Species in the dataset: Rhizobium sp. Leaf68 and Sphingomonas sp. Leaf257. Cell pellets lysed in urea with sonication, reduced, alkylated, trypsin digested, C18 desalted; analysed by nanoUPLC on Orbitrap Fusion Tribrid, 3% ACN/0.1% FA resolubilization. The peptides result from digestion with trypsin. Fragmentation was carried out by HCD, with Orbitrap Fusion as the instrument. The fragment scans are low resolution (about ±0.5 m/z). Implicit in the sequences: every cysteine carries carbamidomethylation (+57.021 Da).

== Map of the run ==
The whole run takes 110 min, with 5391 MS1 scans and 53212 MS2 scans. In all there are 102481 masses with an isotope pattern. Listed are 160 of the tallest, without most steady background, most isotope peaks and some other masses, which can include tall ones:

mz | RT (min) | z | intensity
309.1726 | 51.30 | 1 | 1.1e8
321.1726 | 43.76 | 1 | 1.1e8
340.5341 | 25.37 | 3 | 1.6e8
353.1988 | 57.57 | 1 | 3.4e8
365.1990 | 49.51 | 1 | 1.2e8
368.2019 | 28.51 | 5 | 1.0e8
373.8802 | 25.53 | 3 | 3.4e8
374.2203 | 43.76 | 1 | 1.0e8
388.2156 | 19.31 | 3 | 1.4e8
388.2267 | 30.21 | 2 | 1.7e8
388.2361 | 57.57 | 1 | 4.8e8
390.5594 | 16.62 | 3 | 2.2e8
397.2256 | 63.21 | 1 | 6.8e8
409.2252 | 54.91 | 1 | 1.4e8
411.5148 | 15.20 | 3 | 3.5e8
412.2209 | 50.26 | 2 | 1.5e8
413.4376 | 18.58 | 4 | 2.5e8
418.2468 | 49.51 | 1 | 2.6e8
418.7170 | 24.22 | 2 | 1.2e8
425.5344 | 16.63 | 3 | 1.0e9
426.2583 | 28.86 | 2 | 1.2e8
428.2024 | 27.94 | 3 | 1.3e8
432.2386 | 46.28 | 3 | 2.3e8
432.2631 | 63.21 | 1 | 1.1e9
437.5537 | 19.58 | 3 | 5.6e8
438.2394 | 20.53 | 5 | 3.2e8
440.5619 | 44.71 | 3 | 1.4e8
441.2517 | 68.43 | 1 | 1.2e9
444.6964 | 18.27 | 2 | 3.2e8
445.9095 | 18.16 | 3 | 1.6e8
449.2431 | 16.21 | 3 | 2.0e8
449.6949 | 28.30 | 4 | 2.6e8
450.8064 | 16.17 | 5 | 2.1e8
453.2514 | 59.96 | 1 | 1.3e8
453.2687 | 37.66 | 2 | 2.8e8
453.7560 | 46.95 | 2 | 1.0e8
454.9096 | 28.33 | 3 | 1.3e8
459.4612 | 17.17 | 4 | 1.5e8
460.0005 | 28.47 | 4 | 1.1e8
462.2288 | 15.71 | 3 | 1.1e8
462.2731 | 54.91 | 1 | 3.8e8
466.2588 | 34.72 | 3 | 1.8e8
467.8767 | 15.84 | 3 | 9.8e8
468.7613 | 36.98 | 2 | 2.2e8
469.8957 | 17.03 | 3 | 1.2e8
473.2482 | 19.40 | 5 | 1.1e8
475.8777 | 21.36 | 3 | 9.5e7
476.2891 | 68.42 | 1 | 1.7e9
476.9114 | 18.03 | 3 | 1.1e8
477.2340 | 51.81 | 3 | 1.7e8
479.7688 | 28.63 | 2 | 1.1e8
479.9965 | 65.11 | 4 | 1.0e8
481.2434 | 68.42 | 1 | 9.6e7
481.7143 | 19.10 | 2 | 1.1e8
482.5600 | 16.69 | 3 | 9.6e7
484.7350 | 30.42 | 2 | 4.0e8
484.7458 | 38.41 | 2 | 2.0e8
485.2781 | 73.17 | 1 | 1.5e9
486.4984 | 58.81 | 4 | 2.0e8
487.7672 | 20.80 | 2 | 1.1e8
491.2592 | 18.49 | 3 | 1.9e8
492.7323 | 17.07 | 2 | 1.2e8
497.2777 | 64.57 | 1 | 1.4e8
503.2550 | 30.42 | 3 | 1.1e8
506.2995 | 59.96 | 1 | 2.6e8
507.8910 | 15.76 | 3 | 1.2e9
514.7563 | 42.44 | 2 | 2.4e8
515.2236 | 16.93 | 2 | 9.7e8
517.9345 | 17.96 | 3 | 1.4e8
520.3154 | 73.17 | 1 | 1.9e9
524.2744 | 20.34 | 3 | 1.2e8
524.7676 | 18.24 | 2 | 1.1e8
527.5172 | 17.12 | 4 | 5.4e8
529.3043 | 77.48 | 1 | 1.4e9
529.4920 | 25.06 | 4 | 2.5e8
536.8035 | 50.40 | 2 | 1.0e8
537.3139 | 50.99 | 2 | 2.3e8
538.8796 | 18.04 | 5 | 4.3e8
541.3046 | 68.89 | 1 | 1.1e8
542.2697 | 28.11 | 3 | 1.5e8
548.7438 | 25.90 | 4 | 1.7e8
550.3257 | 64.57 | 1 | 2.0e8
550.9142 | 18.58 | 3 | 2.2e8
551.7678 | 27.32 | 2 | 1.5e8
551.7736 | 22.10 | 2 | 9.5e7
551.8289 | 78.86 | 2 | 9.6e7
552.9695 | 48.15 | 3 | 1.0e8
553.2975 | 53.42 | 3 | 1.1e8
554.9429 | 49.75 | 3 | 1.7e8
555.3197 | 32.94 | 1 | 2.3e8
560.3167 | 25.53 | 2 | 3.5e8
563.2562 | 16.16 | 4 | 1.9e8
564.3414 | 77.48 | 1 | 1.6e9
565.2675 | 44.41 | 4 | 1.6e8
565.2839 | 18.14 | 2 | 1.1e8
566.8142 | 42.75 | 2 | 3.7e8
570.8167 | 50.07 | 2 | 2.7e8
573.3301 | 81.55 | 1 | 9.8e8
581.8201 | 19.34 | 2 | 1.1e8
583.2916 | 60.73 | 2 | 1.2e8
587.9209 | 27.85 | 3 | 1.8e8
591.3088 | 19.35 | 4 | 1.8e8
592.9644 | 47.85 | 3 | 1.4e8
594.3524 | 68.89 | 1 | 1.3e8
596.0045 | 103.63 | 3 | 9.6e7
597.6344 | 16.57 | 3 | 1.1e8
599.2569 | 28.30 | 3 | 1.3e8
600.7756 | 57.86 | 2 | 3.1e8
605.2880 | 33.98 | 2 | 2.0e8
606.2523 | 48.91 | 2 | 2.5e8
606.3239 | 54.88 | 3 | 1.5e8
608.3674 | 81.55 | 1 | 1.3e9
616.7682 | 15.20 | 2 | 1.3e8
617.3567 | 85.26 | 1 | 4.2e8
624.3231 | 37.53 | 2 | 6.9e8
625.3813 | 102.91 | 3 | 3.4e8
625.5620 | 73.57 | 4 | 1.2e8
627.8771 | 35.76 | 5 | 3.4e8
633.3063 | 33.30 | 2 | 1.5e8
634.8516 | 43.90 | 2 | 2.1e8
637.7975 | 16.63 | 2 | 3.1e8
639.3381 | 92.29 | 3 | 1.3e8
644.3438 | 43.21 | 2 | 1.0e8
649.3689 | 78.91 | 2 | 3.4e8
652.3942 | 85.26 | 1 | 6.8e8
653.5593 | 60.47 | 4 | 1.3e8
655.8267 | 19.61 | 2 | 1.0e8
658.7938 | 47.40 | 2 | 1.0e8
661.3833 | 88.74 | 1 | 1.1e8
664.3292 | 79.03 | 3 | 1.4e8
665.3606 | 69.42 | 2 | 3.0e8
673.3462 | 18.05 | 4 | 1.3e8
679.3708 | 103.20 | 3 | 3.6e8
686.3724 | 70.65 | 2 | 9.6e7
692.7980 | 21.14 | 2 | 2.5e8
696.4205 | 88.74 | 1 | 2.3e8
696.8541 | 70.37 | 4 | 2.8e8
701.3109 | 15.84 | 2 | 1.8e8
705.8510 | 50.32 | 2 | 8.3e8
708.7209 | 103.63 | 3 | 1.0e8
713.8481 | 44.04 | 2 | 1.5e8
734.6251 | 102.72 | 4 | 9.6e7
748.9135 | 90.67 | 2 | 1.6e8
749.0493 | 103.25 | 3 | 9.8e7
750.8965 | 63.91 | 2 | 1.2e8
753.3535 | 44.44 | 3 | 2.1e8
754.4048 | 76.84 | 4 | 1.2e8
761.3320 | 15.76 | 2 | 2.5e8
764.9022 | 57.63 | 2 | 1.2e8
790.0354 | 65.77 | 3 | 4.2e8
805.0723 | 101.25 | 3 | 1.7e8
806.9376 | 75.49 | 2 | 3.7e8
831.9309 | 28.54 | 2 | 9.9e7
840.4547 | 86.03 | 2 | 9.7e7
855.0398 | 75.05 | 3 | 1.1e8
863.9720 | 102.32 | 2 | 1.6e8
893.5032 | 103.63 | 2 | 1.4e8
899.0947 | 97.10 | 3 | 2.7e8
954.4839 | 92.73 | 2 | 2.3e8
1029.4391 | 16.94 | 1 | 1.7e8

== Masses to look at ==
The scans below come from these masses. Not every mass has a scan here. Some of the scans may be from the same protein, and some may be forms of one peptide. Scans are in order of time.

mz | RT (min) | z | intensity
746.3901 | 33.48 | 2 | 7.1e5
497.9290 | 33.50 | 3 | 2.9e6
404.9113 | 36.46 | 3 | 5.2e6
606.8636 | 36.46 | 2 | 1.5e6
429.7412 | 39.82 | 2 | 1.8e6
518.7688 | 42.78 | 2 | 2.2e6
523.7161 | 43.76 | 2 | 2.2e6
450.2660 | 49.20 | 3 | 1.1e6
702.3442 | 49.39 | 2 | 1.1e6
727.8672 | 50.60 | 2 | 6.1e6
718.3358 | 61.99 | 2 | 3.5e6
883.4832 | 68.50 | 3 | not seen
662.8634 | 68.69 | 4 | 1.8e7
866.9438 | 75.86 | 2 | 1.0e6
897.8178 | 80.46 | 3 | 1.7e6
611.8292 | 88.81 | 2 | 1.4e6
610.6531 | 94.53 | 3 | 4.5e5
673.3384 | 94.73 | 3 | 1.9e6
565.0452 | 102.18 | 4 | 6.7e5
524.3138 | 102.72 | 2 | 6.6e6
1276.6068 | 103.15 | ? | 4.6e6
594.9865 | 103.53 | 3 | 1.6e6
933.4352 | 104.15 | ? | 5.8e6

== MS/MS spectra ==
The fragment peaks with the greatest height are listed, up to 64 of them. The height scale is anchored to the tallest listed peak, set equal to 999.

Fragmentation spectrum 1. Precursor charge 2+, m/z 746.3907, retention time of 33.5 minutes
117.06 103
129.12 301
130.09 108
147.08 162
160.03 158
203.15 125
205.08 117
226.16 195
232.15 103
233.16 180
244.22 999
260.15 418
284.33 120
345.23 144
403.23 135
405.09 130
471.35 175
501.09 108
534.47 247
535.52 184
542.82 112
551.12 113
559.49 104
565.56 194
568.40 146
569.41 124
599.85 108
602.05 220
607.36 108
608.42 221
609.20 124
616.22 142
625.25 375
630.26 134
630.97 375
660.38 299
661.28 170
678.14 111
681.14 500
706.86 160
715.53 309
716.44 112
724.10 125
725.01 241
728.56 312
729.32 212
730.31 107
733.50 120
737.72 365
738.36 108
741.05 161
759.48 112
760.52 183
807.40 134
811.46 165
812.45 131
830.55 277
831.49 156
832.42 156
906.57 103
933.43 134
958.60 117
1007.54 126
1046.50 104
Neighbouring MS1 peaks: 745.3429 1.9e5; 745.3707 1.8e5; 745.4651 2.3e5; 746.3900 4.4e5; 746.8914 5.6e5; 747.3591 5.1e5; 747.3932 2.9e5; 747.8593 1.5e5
Peak labels:
| m/z | ion |
|---|---|
| 129.12 | y1-H2O |
| 147.08 | y1 |
| 205.08 | a2 |
| 226.16 | y2-H2O |
| 233.16 | b2 |
| 244.22 | y2 |
| 345.23 | y3 |
| 405.09 | b4 |
| 559.49 | y5 |
| 602.05 | y11^2+ |
| 660.38 | y6 |
| 661.28 | y6 isotope |
| 681.14 | y13^2+ |
| 733.50 | b7 |
| 737.72 | parent-H2O^2+ |
| 759.48 | y7 |
| 830.55 | y8 |
| 831.49 | y8 isotope |
| 933.43 | b9 |
| 958.60 | y9 |
| 1046.50 | b10 |
First choice: MTGDEKAVTLTTPK
ID confidence: 99%
Could also be: none in contention

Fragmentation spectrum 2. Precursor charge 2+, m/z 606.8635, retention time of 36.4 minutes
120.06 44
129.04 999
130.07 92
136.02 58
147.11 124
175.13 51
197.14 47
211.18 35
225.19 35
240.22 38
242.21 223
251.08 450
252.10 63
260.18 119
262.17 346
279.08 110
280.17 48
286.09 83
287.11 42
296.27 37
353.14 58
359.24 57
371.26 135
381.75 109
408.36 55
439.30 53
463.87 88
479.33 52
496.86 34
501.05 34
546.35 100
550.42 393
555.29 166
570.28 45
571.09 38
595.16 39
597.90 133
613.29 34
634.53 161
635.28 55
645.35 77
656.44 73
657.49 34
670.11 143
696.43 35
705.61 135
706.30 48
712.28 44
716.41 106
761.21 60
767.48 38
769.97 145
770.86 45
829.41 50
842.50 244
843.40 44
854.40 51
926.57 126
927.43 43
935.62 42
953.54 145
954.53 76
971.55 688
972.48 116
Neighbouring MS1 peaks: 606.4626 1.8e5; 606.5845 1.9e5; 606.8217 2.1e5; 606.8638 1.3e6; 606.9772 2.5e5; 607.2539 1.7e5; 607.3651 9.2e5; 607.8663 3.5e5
Peak labels:
| m/z | ion |
|---|---|
| 129.04 | y1-H2O |
| 147.11 | y1 |
| 225.19 | b2-NH3 |
| 242.21 | b2 |
| 260.18 | y2 |
| 353.14 | b3-H2O |
| 359.24 | y3 |
| 371.26 | b3 |
| 550.42 | y10^2+ |
| 555.29 | y5 |
| 597.90 | parent-H2O^2+ |
| 656.44 | y6 |
| 657.49 | y6 isotope |
| 767.48 | y7-H2O |
| 842.50 | y8 |
| 843.40 | y8 isotope |
| 854.40 | b8 |
| 935.62 | b9-H2O |
| 953.54 | b9 |
| 971.55 | y9 |
| 972.48 | y9 isotope |
First choice: LKEGETPVVLK
ID confidence: 99%
Could also be: none in contention

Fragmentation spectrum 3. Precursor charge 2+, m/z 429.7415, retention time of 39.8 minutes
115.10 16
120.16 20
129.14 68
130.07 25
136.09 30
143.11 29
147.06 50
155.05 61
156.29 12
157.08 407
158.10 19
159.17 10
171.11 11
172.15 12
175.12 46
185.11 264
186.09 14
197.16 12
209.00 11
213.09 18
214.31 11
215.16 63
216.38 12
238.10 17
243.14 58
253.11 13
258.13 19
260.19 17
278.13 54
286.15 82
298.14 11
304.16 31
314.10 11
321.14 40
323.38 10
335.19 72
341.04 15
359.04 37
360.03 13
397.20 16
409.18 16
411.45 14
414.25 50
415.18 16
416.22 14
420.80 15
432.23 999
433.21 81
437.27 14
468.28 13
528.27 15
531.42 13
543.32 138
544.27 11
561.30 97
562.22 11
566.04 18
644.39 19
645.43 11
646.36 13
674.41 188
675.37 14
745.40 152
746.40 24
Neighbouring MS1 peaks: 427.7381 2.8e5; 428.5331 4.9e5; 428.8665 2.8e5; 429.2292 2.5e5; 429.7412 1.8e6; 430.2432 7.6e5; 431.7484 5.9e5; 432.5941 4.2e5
Peak labels:
| m/z | ion |
|---|---|
| 129.14 | y1-H2O |
| 147.06 | y1 |
| 157.08 | a2 |
| 185.11 | b2 |
| 278.13 | y2 |
| 335.19 | y3 |
| 414.25 | y4-H2O |
| 432.23 | y4 |
| 433.21 | y4 isotope |
| 543.32 | y5-H2O |
| 561.30 | y5 |
| 562.22 | y5 isotope |
| 674.41 | y6 |
| 675.37 | y6 isotope |
| 745.40 | y7 |
| 746.40 | y7 isotope |
First choice: LAIEPGMK
ID confidence: 99%
Could also be: none in contention

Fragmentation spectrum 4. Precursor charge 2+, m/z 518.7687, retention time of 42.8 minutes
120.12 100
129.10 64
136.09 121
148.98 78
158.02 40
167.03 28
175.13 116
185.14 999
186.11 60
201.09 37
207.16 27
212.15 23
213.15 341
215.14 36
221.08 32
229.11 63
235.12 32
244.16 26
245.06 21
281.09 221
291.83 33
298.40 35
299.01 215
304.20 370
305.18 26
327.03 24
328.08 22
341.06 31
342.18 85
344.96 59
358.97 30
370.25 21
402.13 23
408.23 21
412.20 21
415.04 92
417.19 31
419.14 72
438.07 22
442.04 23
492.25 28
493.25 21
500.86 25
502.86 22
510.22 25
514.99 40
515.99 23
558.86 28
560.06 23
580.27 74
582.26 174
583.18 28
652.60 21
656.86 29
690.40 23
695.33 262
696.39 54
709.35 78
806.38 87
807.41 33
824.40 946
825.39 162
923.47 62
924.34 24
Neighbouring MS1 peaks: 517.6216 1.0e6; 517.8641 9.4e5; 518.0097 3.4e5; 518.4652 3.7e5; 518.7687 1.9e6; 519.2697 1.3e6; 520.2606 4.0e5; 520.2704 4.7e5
Peak labels:
| m/z | ion |
|---|---|
| 136.09 | imm Y |
| 175.13 | y1 |
| 185.14 | a2 |
| 213.15 | b2 |
| 304.20 | y2 |
| 342.18 | b3 |
| 402.13 | y3-NH3 |
| 419.14 | y3 |
| 582.26 | y4 |
| 583.18 | y4 isotope |
| 695.33 | y5 |
| 696.39 | y5 isotope |
| 806.38 | y6-H2O |
| 824.40 | y6 |
| 825.39 | y6 isotope |
| 923.47 | y7 |
| 924.34 | y7 isotope |
First choice: IVELYDER
ID confidence: 99%
Could also be: none in contention

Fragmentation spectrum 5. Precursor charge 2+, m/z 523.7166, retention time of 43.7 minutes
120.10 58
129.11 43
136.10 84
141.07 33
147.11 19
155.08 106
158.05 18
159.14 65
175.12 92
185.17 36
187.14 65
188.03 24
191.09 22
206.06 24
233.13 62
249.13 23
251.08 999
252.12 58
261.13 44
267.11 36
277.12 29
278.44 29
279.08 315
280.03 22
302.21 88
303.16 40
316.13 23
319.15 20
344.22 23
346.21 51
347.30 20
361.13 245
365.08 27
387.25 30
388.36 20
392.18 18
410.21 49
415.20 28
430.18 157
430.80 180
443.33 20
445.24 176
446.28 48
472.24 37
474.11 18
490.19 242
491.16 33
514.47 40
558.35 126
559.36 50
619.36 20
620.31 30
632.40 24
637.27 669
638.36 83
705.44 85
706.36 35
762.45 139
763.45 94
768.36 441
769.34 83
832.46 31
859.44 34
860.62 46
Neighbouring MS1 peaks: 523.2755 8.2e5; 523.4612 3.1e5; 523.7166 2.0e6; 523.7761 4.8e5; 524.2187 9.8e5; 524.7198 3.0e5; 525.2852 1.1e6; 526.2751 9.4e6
Peak labels:
| m/z | ion |
|---|---|
| 120.10 | imm F |
| 136.10 | imm Y |
| 158.05 | y1-NH3 |
| 175.12 | y1 |
| 251.08 | a2 |
| 261.13 | b2-H2O |
| 279.08 | b2 |
| 319.15 | y5^2+ |
| 344.22 | y3-NH3 |
| 361.13 | y3 |
| 392.18 | b3-H2O |
| 410.21 | b3 |
| 472.24 | y4-H2O |
| 490.19 | y4 |
| 491.16 | y4 isotope |
| 619.36 | y5-H2O |
| 620.31 | y5-NH3 |
| 637.27 | y5 |
| 638.36 | y5 isotope |
| 768.36 | y6 |
| 769.34 | y6 isotope |
First choice: DYMFEGER
ID confidence: 99%
Could also be: none in contention

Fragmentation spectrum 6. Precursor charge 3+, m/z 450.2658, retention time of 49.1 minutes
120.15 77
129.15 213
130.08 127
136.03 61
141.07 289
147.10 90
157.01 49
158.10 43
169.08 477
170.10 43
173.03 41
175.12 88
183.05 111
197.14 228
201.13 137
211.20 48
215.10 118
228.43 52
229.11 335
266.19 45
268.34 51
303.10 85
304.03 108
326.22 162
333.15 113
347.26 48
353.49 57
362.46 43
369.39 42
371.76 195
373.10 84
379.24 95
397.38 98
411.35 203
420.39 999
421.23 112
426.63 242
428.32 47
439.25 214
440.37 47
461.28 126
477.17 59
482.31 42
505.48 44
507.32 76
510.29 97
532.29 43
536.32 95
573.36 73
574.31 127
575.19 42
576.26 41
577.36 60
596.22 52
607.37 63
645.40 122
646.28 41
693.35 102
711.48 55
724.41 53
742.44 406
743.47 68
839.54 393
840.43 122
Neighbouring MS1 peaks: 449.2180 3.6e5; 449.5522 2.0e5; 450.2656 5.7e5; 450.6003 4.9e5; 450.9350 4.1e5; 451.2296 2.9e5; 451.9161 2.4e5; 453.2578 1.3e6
Peak labels:
| m/z | ion |
|---|---|
| 129.15 | y1-H2O |
| 141.07 | a2 |
| 147.10 | y1 |
| 169.08 | b2 |
| 304.03 | b6^2+ |
| 333.15 | y3 |
| 371.76 | y7^2+ |
| 379.24 | b4-H2O or b8-H2O^2+ |
| 411.35 | y8-H2O^2+ |
| 420.39 | y8^2+ |
| 426.63 | y12^3+ |
| 461.28 | y4 |
| 482.31 | a5 |
| 510.29 | b5 |
| 574.31 | y5 |
| 575.19 | y5 isotope |
| 607.37 | b6 |
| 645.40 | y6 |
| 646.28 | y6 isotope |
| 724.41 | y7-H2O |
| 742.44 | y7 |
| 743.47 | y7 isotope |
| 839.54 | y8 |
| 840.43 | y8 isotope |
First choice: APVELPPAIKADK
ID confidence: 99%
Could also be: none in contention

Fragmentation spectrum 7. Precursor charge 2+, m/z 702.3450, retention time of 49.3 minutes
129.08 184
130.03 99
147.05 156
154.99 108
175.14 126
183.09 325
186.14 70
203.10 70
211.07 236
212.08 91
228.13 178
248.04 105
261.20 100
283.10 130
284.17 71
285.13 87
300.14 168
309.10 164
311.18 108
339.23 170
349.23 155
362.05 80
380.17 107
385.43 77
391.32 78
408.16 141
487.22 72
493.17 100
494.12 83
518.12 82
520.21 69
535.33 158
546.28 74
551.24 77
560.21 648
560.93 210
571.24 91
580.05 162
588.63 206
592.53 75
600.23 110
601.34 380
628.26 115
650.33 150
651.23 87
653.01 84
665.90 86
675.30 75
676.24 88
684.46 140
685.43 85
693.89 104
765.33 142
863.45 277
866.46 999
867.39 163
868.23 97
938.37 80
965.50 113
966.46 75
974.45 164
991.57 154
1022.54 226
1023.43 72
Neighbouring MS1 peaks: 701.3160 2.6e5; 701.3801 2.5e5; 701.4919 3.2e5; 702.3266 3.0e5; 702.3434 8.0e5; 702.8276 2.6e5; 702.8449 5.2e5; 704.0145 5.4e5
Peak labels:
| m/z | ion |
|---|---|
| 129.08 | y1-H2O |
| 147.05 | y1 |
| 211.07 | b2-NH3 |
| 228.13 | b2 |
| 248.04 | y2 |
| 285.13 | b3 |
| 349.23 | y3 |
| 520.21 | b6-H2O |
| 535.33 | y4 |
| 551.24 | y10-H2O^2+ |
| 560.21 | y10^2+ |
| 650.33 | y5 |
| 765.33 | y6 |
| 866.46 | y7 |
| 867.39 | y7 isotope |
| 965.50 | y8 |
| 966.46 | y8 isotope |
| 1022.54 | y9 |
| 1023.43 | y9 isotope |
First choice: LNGPGVTDDWTTK
ID confidence: 99%
Could also be: none in contention

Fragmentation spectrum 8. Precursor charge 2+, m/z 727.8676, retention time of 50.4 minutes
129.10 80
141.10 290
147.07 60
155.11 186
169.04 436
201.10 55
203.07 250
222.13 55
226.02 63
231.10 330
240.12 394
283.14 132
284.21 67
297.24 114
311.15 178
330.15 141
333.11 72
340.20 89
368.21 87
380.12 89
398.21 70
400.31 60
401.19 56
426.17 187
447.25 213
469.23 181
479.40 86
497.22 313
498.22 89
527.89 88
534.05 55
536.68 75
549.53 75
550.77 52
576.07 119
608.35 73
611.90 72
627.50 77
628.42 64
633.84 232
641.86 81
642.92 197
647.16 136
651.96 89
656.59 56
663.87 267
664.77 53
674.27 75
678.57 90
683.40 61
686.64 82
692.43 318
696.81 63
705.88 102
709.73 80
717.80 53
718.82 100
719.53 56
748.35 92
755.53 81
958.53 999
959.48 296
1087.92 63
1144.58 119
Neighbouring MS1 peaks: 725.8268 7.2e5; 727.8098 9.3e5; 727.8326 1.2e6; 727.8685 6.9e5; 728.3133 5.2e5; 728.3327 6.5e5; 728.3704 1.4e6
Peak labels:
| m/z | ion |
|---|---|
| 129.10 | y1-H2O |
| 141.10 | a2 |
| 147.07 | y1 |
| 169.04 | b2 |
| 222.13 | b3-H2O |
| 240.12 | b3 |
| 283.14 | a4 |
| 311.15 | b4 |
| 333.11 | y2 |
| 340.20 | a5 |
| 368.21 | b5 |
| 447.25 | y4 |
| 469.23 | a6 |
| 497.22 | b6 |
| 498.22 | b6 isotope |
| 608.35 | y12^2+ |
| 647.16 | y6 |
| 683.40 | y14-H2O^2+ |
| 692.43 | y14^2+ |
| 718.82 | parent-H2O^2+ |
| 748.35 | y7 |
| 958.53 | y9 |
| 959.48 | y9 isotope |
| 1144.58 | y11 |
First choice: APAAGEPLTAEGGWK
ID confidence: 99%
Could also be: none in contention

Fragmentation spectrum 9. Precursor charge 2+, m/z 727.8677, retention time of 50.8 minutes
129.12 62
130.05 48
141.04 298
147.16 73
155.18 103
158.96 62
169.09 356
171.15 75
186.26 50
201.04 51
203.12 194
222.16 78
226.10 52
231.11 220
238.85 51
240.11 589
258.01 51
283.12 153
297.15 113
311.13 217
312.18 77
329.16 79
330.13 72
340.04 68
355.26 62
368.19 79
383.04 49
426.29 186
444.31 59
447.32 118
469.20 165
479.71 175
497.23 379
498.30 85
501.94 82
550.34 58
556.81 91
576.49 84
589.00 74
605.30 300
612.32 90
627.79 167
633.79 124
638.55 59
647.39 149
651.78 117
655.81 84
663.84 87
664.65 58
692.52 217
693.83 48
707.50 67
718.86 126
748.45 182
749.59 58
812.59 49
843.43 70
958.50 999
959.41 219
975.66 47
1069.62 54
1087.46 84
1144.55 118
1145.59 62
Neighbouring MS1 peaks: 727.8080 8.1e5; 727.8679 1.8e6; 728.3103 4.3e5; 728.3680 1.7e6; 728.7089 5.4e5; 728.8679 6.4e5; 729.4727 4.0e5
Same precursor as scan 8 and at about the same time. The peaks in common include that scan's b6, y1, y4, y6, y7, y9, y11 and y14^2+.
Peak labels:
| m/z | ion |
|---|---|
| 129.12 | y1-H2O |
| 141.04 | a2 |
| 147.16 | y1 |
| 158.96 | imm W |
| 169.09 | b2 |
| 222.16 | b3-H2O |
| 240.11 | b3 |
| 283.12 | a4 |
| 311.13 | b4 |
| 368.19 | b5 |
| 447.32 | y4 |
| 469.20 | a6 |
| 479.71 | y9^2+ |
| 497.23 | b6 |
| 498.30 | b6 isotope |
| 647.39 | y6 |
| 692.52 | y14^2+ |
| 707.50 | b8 |
| 718.86 | parent-H2O^2+ |
| 748.45 | y7 |
| 749.59 | y7 isotope |
| 843.43 | y8-H2O |
| 958.50 | y9 |
| 959.41 | y9 isotope |
| 1069.62 | y10-H2O |
| 1087.46 | y10 |
| 1144.55 | y11 |
| 1145.59 | y11 isotope |
First choice: APAAGEPLTAEGGWK
ID confidence: 99%
Could also be: none in contention

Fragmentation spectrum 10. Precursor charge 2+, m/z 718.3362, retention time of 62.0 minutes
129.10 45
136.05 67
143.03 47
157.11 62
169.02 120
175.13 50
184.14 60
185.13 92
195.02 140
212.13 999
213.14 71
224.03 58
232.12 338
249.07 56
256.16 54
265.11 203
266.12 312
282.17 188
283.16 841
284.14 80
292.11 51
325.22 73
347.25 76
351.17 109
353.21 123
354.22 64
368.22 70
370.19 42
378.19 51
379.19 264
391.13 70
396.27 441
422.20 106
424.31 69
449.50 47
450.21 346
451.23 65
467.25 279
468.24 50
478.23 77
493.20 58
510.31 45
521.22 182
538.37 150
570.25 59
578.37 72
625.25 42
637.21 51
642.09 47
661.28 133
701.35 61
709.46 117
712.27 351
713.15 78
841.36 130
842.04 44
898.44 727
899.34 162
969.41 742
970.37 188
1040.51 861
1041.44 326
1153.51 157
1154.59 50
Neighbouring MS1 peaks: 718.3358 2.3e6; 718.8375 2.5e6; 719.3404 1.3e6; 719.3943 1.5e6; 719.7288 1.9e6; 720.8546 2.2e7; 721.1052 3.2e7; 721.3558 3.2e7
Peak labels:
| m/z | ion |
|---|---|
| 157.11 | y1-H2O |
| 175.13 | y1 |
| 184.14 | a2 |
| 195.02 | b2-NH3 |
| 212.13 | b2 |
| 232.12 | y2 |
| 265.11 | b3-H2O |
| 266.12 | b3-NH3 |
| 283.16 | b3 |
| 347.25 | y3 |
| 368.22 | a4 |
| 378.19 | b4-H2O |
| 379.19 | b4-NH3 |
| 396.27 | b4 |
| 467.25 | b5 |
| 468.24 | b5 isotope |
| 478.23 | y4 |
| 510.31 | a6 |
| 521.22 | b6-NH3 or y10^2+ |
| 538.37 | b6 |
| 578.37 | b7-NH3 |
| 625.25 | y5 |
| 661.28 | y13^2+ |
| 709.46 | parent-H2O^2+ |
| 712.27 | y6 |
| 713.15 | y6 isotope |
| 841.36 | y7 |
| 898.44 | y8 |
| 899.34 | y8 isotope |
| 969.41 | y9 |
| 970.37 | y9 isotope |
| 1040.51 | y10 |
| 1041.44 | y10 isotope |
| 1153.51 | y11 |
| 1154.59 | y11 isotope |
First choice: NPALAAGESFMDGR
ID confidence: 99%
Could also be: none in contention

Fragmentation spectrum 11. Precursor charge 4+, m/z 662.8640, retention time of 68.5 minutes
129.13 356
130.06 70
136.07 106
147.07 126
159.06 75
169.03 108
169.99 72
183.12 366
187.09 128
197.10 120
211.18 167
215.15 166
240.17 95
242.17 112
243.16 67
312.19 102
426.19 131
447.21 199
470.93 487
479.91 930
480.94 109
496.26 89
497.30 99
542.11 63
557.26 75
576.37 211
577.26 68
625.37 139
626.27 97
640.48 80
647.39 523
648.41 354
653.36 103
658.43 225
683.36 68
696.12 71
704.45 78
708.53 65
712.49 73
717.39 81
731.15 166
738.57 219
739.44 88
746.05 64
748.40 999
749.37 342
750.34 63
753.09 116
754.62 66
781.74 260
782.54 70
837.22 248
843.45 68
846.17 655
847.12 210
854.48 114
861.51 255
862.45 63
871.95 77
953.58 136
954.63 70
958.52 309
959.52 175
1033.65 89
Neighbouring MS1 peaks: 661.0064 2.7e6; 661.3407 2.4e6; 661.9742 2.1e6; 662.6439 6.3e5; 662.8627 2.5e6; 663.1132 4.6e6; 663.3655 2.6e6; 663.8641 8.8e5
Relative to scan 9, the neutral mass is about 1193.71 Da heavier. Shared peaks include that scan's y1, y4, y6, y7, y9 and y9^2+.
Peak labels:
| m/z | ion |
|---|---|
| 129.13 | y1-H2O |
| 147.07 | y1 |
| 159.06 | imm W |
| 242.17 | b2 |
| 447.21 | y4 |
| 479.91 | y9^2+ |
| 557.26 | b5 |
| 576.37 | y5 |
| 577.26 | y5 isotope |
| 647.39 | y6 |
| 658.43 | b6 |
| 683.36 | y14-H2O^2+ |
| 708.53 | b14-H2O^2+ |
| 717.39 | b14^2+ |
| 748.40 | y7 |
| 749.37 | y7 isotope |
| 753.09 | b15^2+ |
| 781.74 | b16^2+ |
| 837.22 | b17-H2O^2+ |
| 843.45 | y8-H2O |
| 846.17 | b17^2+ or y25^3+ |
| 854.48 | b8 |
| 861.51 | y8 |
| 862.45 | y8 isotope |
| 953.58 | b9 |
| 954.63 | b9 isotope |
| 958.52 | y9 |
| 959.52 | y9 isotope |
First choice: LKEGETPVVLKAPAAGEPLTAEGGWK
ID confidence: 99%
Could also be: none in contention

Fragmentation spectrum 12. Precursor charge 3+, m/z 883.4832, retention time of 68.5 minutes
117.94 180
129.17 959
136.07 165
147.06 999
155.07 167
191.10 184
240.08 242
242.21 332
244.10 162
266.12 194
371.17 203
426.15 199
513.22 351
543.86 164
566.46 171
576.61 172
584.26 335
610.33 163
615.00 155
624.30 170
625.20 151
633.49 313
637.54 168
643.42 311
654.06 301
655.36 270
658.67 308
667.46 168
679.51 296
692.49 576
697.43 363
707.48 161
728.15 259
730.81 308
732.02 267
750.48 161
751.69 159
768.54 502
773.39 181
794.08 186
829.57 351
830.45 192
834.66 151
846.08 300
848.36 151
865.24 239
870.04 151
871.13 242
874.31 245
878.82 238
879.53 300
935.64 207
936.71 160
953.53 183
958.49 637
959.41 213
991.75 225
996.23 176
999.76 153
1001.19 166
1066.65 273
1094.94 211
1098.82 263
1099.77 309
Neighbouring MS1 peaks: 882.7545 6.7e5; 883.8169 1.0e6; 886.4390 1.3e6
Same neutral mass as scan 11, in a different charge state and at about the same time. The peaks in common include that scan's b2, b9, y1 and y9.
Peak labels:
| m/z | ion |
|---|---|
| 129.17 | y1-H2O |
| 147.06 | y1 |
| 242.21 | b2 |
| 371.17 | b3 |
| 633.49 | b12^2+ |
| 692.49 | y14^2+ |
| 728.15 | y15^2+ |
| 846.08 | b17^2+ or y25^3+ |
| 848.36 | y17^2+ |
| 953.53 | b9 |
| 958.49 | y9 |
| 959.41 | y9 isotope |
| 996.23 | y20^2+ |
| 1066.65 | b10 |
First choice: LKEGETPVVLKAPAAGEPLTAEGGWK
ID confidence: 99%
Could also be: none in contention

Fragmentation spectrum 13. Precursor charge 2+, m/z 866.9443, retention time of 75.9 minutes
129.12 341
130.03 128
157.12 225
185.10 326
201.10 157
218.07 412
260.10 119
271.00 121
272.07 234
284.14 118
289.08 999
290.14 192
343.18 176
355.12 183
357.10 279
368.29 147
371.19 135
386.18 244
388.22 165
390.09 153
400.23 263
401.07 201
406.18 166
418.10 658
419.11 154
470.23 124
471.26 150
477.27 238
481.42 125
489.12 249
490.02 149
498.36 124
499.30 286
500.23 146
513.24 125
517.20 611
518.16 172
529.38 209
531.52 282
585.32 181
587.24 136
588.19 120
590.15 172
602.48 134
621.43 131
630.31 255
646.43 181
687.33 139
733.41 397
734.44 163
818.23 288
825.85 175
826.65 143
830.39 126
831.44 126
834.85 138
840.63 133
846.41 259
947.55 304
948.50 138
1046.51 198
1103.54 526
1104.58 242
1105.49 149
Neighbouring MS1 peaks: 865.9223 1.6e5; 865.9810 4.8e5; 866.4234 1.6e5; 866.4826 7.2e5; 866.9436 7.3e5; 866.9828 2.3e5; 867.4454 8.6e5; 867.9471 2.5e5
Peak labels:
| m/z | ion |
|---|---|
| 129.12 | y1-H2O |
| 218.07 | b2 |
| 260.10 | y2 |
| 271.00 | b3-H2O |
| 289.08 | b3 |
| 371.19 | y3-NH3 |
| 388.22 | y3 |
| 390.09 | a4 |
| 418.10 | b4 |
| 419.11 | b4 isotope |
| 489.12 | a5 |
| 499.30 | y4-H2O or b5-H2O |
| 517.20 | b5 or y4 |
| 630.31 | b6 |
| 646.43 | y5 |
| 687.33 | b7 |
| 733.41 | y6 |
| 734.44 | y6 isotope |
| 846.41 | y7 |
| 947.55 | y8 |
| 948.50 | y8 isotope |
| 1046.51 | y9 |
| 1103.54 | y10 |
| 1104.58 | y10 isotope |
First choice: CGAEVLGVTLSEEQLK
ID confidence: 99%
Could also be: none in contention

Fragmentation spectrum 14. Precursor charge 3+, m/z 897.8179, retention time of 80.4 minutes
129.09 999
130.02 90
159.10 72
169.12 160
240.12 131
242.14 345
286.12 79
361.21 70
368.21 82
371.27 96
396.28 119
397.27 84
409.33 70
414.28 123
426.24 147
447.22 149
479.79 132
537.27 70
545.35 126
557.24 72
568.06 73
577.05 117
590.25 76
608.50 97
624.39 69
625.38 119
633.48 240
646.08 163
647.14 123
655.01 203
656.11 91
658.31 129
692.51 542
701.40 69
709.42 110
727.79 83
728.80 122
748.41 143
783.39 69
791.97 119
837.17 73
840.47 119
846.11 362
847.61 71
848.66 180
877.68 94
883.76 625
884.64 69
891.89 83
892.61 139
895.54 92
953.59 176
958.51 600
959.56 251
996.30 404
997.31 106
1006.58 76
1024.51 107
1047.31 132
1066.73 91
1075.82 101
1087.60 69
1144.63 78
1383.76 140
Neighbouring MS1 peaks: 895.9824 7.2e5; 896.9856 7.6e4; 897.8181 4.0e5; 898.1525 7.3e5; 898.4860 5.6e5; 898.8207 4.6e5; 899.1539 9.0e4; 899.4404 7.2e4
Peak labels: nothing assigned
First choice: not identified

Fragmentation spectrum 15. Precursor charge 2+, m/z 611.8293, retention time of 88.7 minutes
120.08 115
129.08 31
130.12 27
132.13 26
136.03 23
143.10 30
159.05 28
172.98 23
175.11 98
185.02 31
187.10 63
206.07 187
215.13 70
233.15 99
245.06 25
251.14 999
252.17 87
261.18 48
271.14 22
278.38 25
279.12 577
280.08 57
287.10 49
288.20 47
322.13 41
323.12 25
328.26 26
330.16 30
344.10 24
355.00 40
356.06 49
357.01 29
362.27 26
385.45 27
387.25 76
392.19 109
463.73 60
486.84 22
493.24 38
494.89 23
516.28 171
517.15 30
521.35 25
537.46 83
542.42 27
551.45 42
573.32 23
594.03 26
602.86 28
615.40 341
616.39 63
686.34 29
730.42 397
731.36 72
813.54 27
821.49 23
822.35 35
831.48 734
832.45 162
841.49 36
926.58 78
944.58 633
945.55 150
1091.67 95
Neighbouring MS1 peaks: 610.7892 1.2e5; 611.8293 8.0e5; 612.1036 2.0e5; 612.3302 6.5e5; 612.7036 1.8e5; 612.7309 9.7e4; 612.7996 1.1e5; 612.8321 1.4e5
Peak labels:
| m/z | ion |
|---|---|
| 120.08 | imm F |
| 175.11 | y1 |
| 251.14 | a2 |
| 261.18 | b2-H2O |
| 271.14 | y2-NH3 |
| 279.12 | b2 |
| 288.20 | y2 |
| 387.25 | y3 |
| 392.19 | b3 |
| 493.24 | b4 |
| 516.28 | y4 |
| 517.15 | y4 isotope |
| 537.46 | y9-H2O^2+ |
| 602.86 | parent-H2O^2+ |
| 615.40 | y5 |
| 616.39 | y5 isotope |
| 730.42 | y6 |
| 731.36 | y6 isotope |
| 813.54 | y7-H2O |
| 831.48 | y7 |
| 832.45 | y7 isotope |
| 926.58 | y8-H2O |
| 944.58 | y8 |
| 945.55 | y8 isotope |
| 1091.67 | y9 |
First choice: MFLTDVEVLR
ID confidence: 99%
Could also be: none in contention

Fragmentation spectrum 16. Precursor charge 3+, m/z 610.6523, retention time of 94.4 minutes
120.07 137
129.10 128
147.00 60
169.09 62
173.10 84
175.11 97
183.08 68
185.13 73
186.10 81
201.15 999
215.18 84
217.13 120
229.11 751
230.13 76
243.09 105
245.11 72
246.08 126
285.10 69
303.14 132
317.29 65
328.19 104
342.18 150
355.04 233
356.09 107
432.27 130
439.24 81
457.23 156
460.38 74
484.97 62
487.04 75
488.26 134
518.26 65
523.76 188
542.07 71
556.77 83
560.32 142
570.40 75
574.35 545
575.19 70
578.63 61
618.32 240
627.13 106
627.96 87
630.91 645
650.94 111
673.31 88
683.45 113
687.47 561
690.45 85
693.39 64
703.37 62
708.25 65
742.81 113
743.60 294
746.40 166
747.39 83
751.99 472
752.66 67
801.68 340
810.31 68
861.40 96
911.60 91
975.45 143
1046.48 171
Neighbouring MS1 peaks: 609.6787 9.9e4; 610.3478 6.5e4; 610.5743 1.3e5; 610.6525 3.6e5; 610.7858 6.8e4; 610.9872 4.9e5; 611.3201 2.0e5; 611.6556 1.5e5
Peak labels:
| m/z | ion |
|---|---|
| 175.11 | y1 |
| 201.15 | a2 |
| 215.18 | y2-NH3 |
| 229.11 | b2 |
| 285.10 | y3-H2O |
| 303.14 | y3 |
| 328.19 | b3 |
| 432.27 | y4 |
| 439.24 | b4-H2O |
| 457.23 | b4 |
| 488.26 | y8^2+ |
| 523.76 | y9^2+ |
| 570.40 | b5 |
| 574.35 | y10^2+ |
| 618.32 | y5 |
| 630.91 | y11^2+ |
| 683.45 | b6 |
| 687.47 | y12^2+ |
| 746.40 | y6 |
| 747.39 | y6 isotope |
| 751.99 | y13^2+ |
| 801.68 | y14^2+ |
| 861.40 | y7 |
| 975.45 | y8 |
| 1046.48 | y9 |
First choice: DLVELLTANDKWEAGR
ID confidence: 99%
Could also be: none in contention

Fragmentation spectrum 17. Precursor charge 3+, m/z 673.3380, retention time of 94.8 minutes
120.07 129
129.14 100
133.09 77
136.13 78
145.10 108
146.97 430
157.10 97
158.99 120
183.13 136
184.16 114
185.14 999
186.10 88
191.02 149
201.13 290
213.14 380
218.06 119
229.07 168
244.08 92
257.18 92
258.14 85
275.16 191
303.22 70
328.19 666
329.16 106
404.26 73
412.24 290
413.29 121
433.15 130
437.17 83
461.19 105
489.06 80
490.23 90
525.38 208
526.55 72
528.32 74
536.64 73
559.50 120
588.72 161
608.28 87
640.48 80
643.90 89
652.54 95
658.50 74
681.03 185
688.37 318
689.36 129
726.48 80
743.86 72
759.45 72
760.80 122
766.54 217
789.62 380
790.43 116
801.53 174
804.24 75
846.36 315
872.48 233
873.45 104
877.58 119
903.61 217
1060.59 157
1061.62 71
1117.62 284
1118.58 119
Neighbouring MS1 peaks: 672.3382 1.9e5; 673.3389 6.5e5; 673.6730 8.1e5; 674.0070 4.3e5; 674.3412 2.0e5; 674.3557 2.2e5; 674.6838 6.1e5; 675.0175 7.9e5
Peak labels:
| m/z | ion |
|---|---|
| 129.14 | y1-H2O |
| 136.13 | imm Y |
| 146.97 | y1 |
| 158.99 | imm W |
| 185.14 | a2 |
| 213.14 | b2 |
| 257.18 | y2-H2O |
| 275.16 | y2 |
| 328.19 | b3 |
| 412.24 | y3 |
| 525.38 | y4 |
| 526.55 | y4 isotope |
| 559.50 | y10^2+ |
| 652.54 | y11^2+ |
| 658.50 | b6 |
| 681.03 | y12^2+ |
| 688.37 | y5 |
| 689.36 | y5 isotope |
| 760.80 | y13^2+ |
| 789.62 | y14^2+ |
| 801.53 | y6 |
| 804.24 | b15^2+ |
| 846.36 | y15^2+ |
| 872.48 | y7 |
| 903.61 | y16^2+ |
| 1060.59 | y9 |
| 1061.62 | y9 isotope |
| 1117.62 | y10 |
| 1118.58 | y10 isotope |
First choice: VLDIGCGWGGMALYLHQK
ID confidence: 85%
Could also be: VLDIGCGWGGMALYIHQK - 15%
These differ only by I and L, which have the same mass.

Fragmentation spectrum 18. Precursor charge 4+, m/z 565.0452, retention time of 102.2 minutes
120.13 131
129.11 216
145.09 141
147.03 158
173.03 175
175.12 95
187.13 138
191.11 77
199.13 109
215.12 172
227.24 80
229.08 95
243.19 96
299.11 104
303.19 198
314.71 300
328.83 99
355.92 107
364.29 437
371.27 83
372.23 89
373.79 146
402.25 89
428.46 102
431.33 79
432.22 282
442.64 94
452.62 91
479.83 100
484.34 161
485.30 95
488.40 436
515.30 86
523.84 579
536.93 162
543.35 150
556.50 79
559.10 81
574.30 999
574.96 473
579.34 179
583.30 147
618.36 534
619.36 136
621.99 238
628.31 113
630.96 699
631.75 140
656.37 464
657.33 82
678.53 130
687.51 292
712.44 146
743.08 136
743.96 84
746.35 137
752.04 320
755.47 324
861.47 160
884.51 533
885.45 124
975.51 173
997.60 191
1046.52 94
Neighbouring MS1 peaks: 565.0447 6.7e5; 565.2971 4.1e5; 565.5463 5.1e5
Compared with scan 16, the neutral mass is about 427.22 Da heavier. Recurring here: that scan's y8, y8^2+, y9, y9^2+, y10^2+, y11^2+, y12^2+ and y13^2+. Moved by the same mass: that scan's b2 to 656.37 (b6 here), b3 to 755.47 (b7 here), b4 to 884.51 (b8 here), b5 to 997.60 (b9 here).
Peak labels:
| m/z | ion |
|---|---|
| 145.09 | a2 |
| 173.03 | b2 |
| 175.12 | y1 |
| 303.19 | y3 |
| 328.83 | b6^2+ |
| 373.79 | y6^2+ |
| 431.33 | y7^2+ |
| 432.22 | y4 |
| 488.40 | y8^2+ |
| 515.30 | a5 |
| 523.84 | y9^2+ |
| 543.35 | b5 |
| 574.30 | y10^2+ |
| 618.36 | y5 |
| 619.36 | y5 isotope |
| 621.99 | y11-H2O^2+ |
| 630.96 | y11^2+ |
| 656.37 | b6 |
| 657.33 | b6 isotope |
| 678.53 | y12-H2O^2+ |
| 687.51 | y12^2+ |
| 743.08 | y13-H2O^2+ |
| 746.35 | y6 |
| 752.04 | y13^2+ |
| 755.47 | b7 |
| 861.47 | y7 |
| 884.51 | b8 |
| 885.45 | b8 isotope |
| 975.51 | y8 |
| 997.60 | b9 |
| 1046.52 | y9 |
First choice: GDVRDLVELLTANDKWEAGR
ID confidence: 99%
Could also be: none in contention

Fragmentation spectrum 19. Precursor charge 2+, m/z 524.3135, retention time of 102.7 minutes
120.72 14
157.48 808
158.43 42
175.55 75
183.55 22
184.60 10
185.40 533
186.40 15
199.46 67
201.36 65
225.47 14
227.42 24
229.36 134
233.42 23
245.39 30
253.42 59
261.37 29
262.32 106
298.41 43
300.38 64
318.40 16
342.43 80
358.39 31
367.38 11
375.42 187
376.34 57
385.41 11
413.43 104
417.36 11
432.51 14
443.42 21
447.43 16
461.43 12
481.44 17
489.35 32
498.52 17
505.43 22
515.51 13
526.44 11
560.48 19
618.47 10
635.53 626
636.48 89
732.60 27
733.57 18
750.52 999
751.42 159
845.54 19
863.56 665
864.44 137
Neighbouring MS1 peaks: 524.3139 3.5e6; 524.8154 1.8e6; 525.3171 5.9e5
Peak labels:
| m/z | ion |
|---|---|
| 157.48 | a2 |
| 185.40 | b2 |
| 245.39 | y2-NH3 |
| 262.32 | y2 |
| 298.41 | b3 |
| 358.39 | y3-NH3 |
| 375.42 | y3 |
| 376.34 | y3 isotope |
| 413.43 | b4 |
| 505.43 | y4-NH3 |
| 526.44 | b5 |
| 635.53 | y5 |
| 636.48 | y5 isotope |
| 732.60 | y6-H2O |
| 750.52 | y6 |
| 751.42 | y6 isotope |
| 863.56 | y7 |
| 864.44 | y7 isotope |
First choice: ALIDLFLSR
ID confidence: 99%
Could also be: none in contention

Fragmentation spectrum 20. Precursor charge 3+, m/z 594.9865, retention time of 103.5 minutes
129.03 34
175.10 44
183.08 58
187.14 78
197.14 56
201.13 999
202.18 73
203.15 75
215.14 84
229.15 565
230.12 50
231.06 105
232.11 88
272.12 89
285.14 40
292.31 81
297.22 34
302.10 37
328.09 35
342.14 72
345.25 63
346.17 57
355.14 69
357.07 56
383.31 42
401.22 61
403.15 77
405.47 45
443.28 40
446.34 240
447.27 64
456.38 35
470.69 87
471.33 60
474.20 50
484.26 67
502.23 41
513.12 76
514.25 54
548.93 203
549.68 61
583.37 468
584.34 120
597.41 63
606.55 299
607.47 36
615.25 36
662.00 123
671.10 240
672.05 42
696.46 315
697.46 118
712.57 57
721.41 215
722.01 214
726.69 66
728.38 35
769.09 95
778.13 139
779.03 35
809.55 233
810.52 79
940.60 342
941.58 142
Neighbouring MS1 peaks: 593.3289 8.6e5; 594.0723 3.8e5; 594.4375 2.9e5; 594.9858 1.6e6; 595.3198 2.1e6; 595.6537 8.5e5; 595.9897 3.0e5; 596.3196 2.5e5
Peak labels:
| m/z | ion |
|---|---|
| 175.10 | y1 |
| 201.13 | a2 |
| 215.14 | y2-NH3 |
| 229.15 | b2 |
| 292.31 | y5^2+ |
| 345.25 | y3 |
| 443.28 | b4 |
| 446.34 | y4 |
| 447.27 | y4 isotope |
| 470.69 | y8^2+ |
| 548.93 | y10^2+ |
| 583.37 | y5 |
| 584.34 | y5 isotope |
| 606.55 | y11^2+ |
| 662.00 | y12-H2O^2+ |
| 671.10 | y12^2+ |
| 696.46 | y6 |
| 697.46 | y6 isotope |
| 721.41 | y13^2+ |
| 769.09 | y14-H2O^2+ |
| 778.13 | y14^2+ |
| 809.55 | y7 |
| 810.52 | y7 isotope |
| 940.60 | y8 |
| 941.58 | y8 isotope |
First choice: DLLTEDGVMLLHTIGR
ID confidence: 99%
Could also be: none in contention

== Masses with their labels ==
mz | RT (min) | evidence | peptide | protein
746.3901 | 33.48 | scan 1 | MTGDEKAVTLTTPK | C-type lysozyme inhibitor domain-containing protein (A0ABU5LSI1)
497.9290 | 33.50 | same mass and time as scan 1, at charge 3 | MTGDEKAVTLTTPK | C-type lysozyme inhibitor domain-containing protein (A0ABU5LSI1)
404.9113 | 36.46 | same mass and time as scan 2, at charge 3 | LKEGETPVVLK | C-type lysozyme inhibitor domain-containing protein (A0ABU5LSI1)
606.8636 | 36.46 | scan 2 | LKEGETPVVLK | C-type lysozyme inhibitor domain-containing protein (A0ABU5LSI1)
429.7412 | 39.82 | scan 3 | LAIEPGMK | Cyclopropane-fatty-acyl-phospholipid synthase family protein (A0ABU5LMQ8)
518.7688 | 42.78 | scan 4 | IVELYDER | Cyclopropane-fatty-acyl-phospholipid synthase family protein (A0ABU5LMQ8)
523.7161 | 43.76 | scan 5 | DYMFEGER | Cyclopropane-fatty-acyl-phospholipid synthase family protein (A0ABU5LMQ8)
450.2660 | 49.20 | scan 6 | APVELPPAIKADK | C-type lysozyme inhibitor domain-containing protein (A0ABU5LSI1)
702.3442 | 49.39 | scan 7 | LNGPGVTDDWTTK | Cyclopropane-fatty-acyl-phospholipid synthase family protein (A0ABU5LMQ8)
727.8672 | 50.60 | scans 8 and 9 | APAAGEPLTAEGGWK | C-type lysozyme inhibitor domain-containing protein (A0ABU5LSI1)
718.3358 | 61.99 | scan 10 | NPALAAGESFMDGR | Cyclopropane-fatty-acyl-phospholipid synthase family protein (A0ABU5LMQ8)
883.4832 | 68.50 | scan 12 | LKEGETPVVLKAPAAGEPLTAEGGWK | C-type lysozyme inhibitor domain-containing protein (A0ABU5LSI1)
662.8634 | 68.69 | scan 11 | LKEGETPVVLKAPAAGEPLTAEGGWK | C-type lysozyme inhibitor domain-containing protein (A0ABU5LSI1)
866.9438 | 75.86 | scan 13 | CGAEVLGVTLSEEQLK | Cyclopropane-fatty-acyl-phospholipid synthase family protein (A0ABU5LMQ8)
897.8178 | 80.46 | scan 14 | not assigned | -
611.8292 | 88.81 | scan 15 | MFLTDVEVLR | Cyclopropane-fatty-acyl-phospholipid synthase family protein (A0ABU5LMQ8)
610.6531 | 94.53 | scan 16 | DLVELLTANDKWEAGR | Cyclopropane-fatty-acyl-phospholipid synthase family protein (A0ABU5LMQ8)
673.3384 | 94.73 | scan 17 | VLDIGCGWGGMALYLHQK | Cyclopropane-fatty-acyl-phospholipid synthase family protein (A0ABU5LMQ8)
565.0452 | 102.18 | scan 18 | GDVRDLVELLTANDKWEAGR | Cyclopropane-fatty-acyl-phospholipid synthase family protein (A0ABU5LMQ8)
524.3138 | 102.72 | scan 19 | ALIDLFLSR | Cyclopropane-fatty-acyl-phospholipid synthase family protein (A0ABU5LMQ8)
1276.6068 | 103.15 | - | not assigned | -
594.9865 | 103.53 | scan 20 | DLLTEDGVMLLHTIGR | Cyclopropane-fatty-acyl-phospholipid synthase family protein (A0ABU5LMQ8)
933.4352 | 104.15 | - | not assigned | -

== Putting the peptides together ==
- Scans 1, 2, 6, 8, 9, 11 and 12: 5 peptides of C-type lysozyme inhibitor domain-containing protein (N4G62_11675, A0ABU5LSI1, Sphingomonas sanguinis). These scans cover residues 44-56 and 81-120 of its 128 residues.
- Scans 3, 4, 5, 7, 10, 13, 15, 16, 17, 18, 19 and 20: 12 peptides of Cyclopropane-fatty-acyl-phospholipid synthase family protein (N4G62_04120, A0ABU5LMQ8, Sphingomonas sanguinis). These scans cover residues 2-10, 55-68, 74-93, 173-214, 269-297, 320-329, 350-357 and 397-404 of its 408 residues.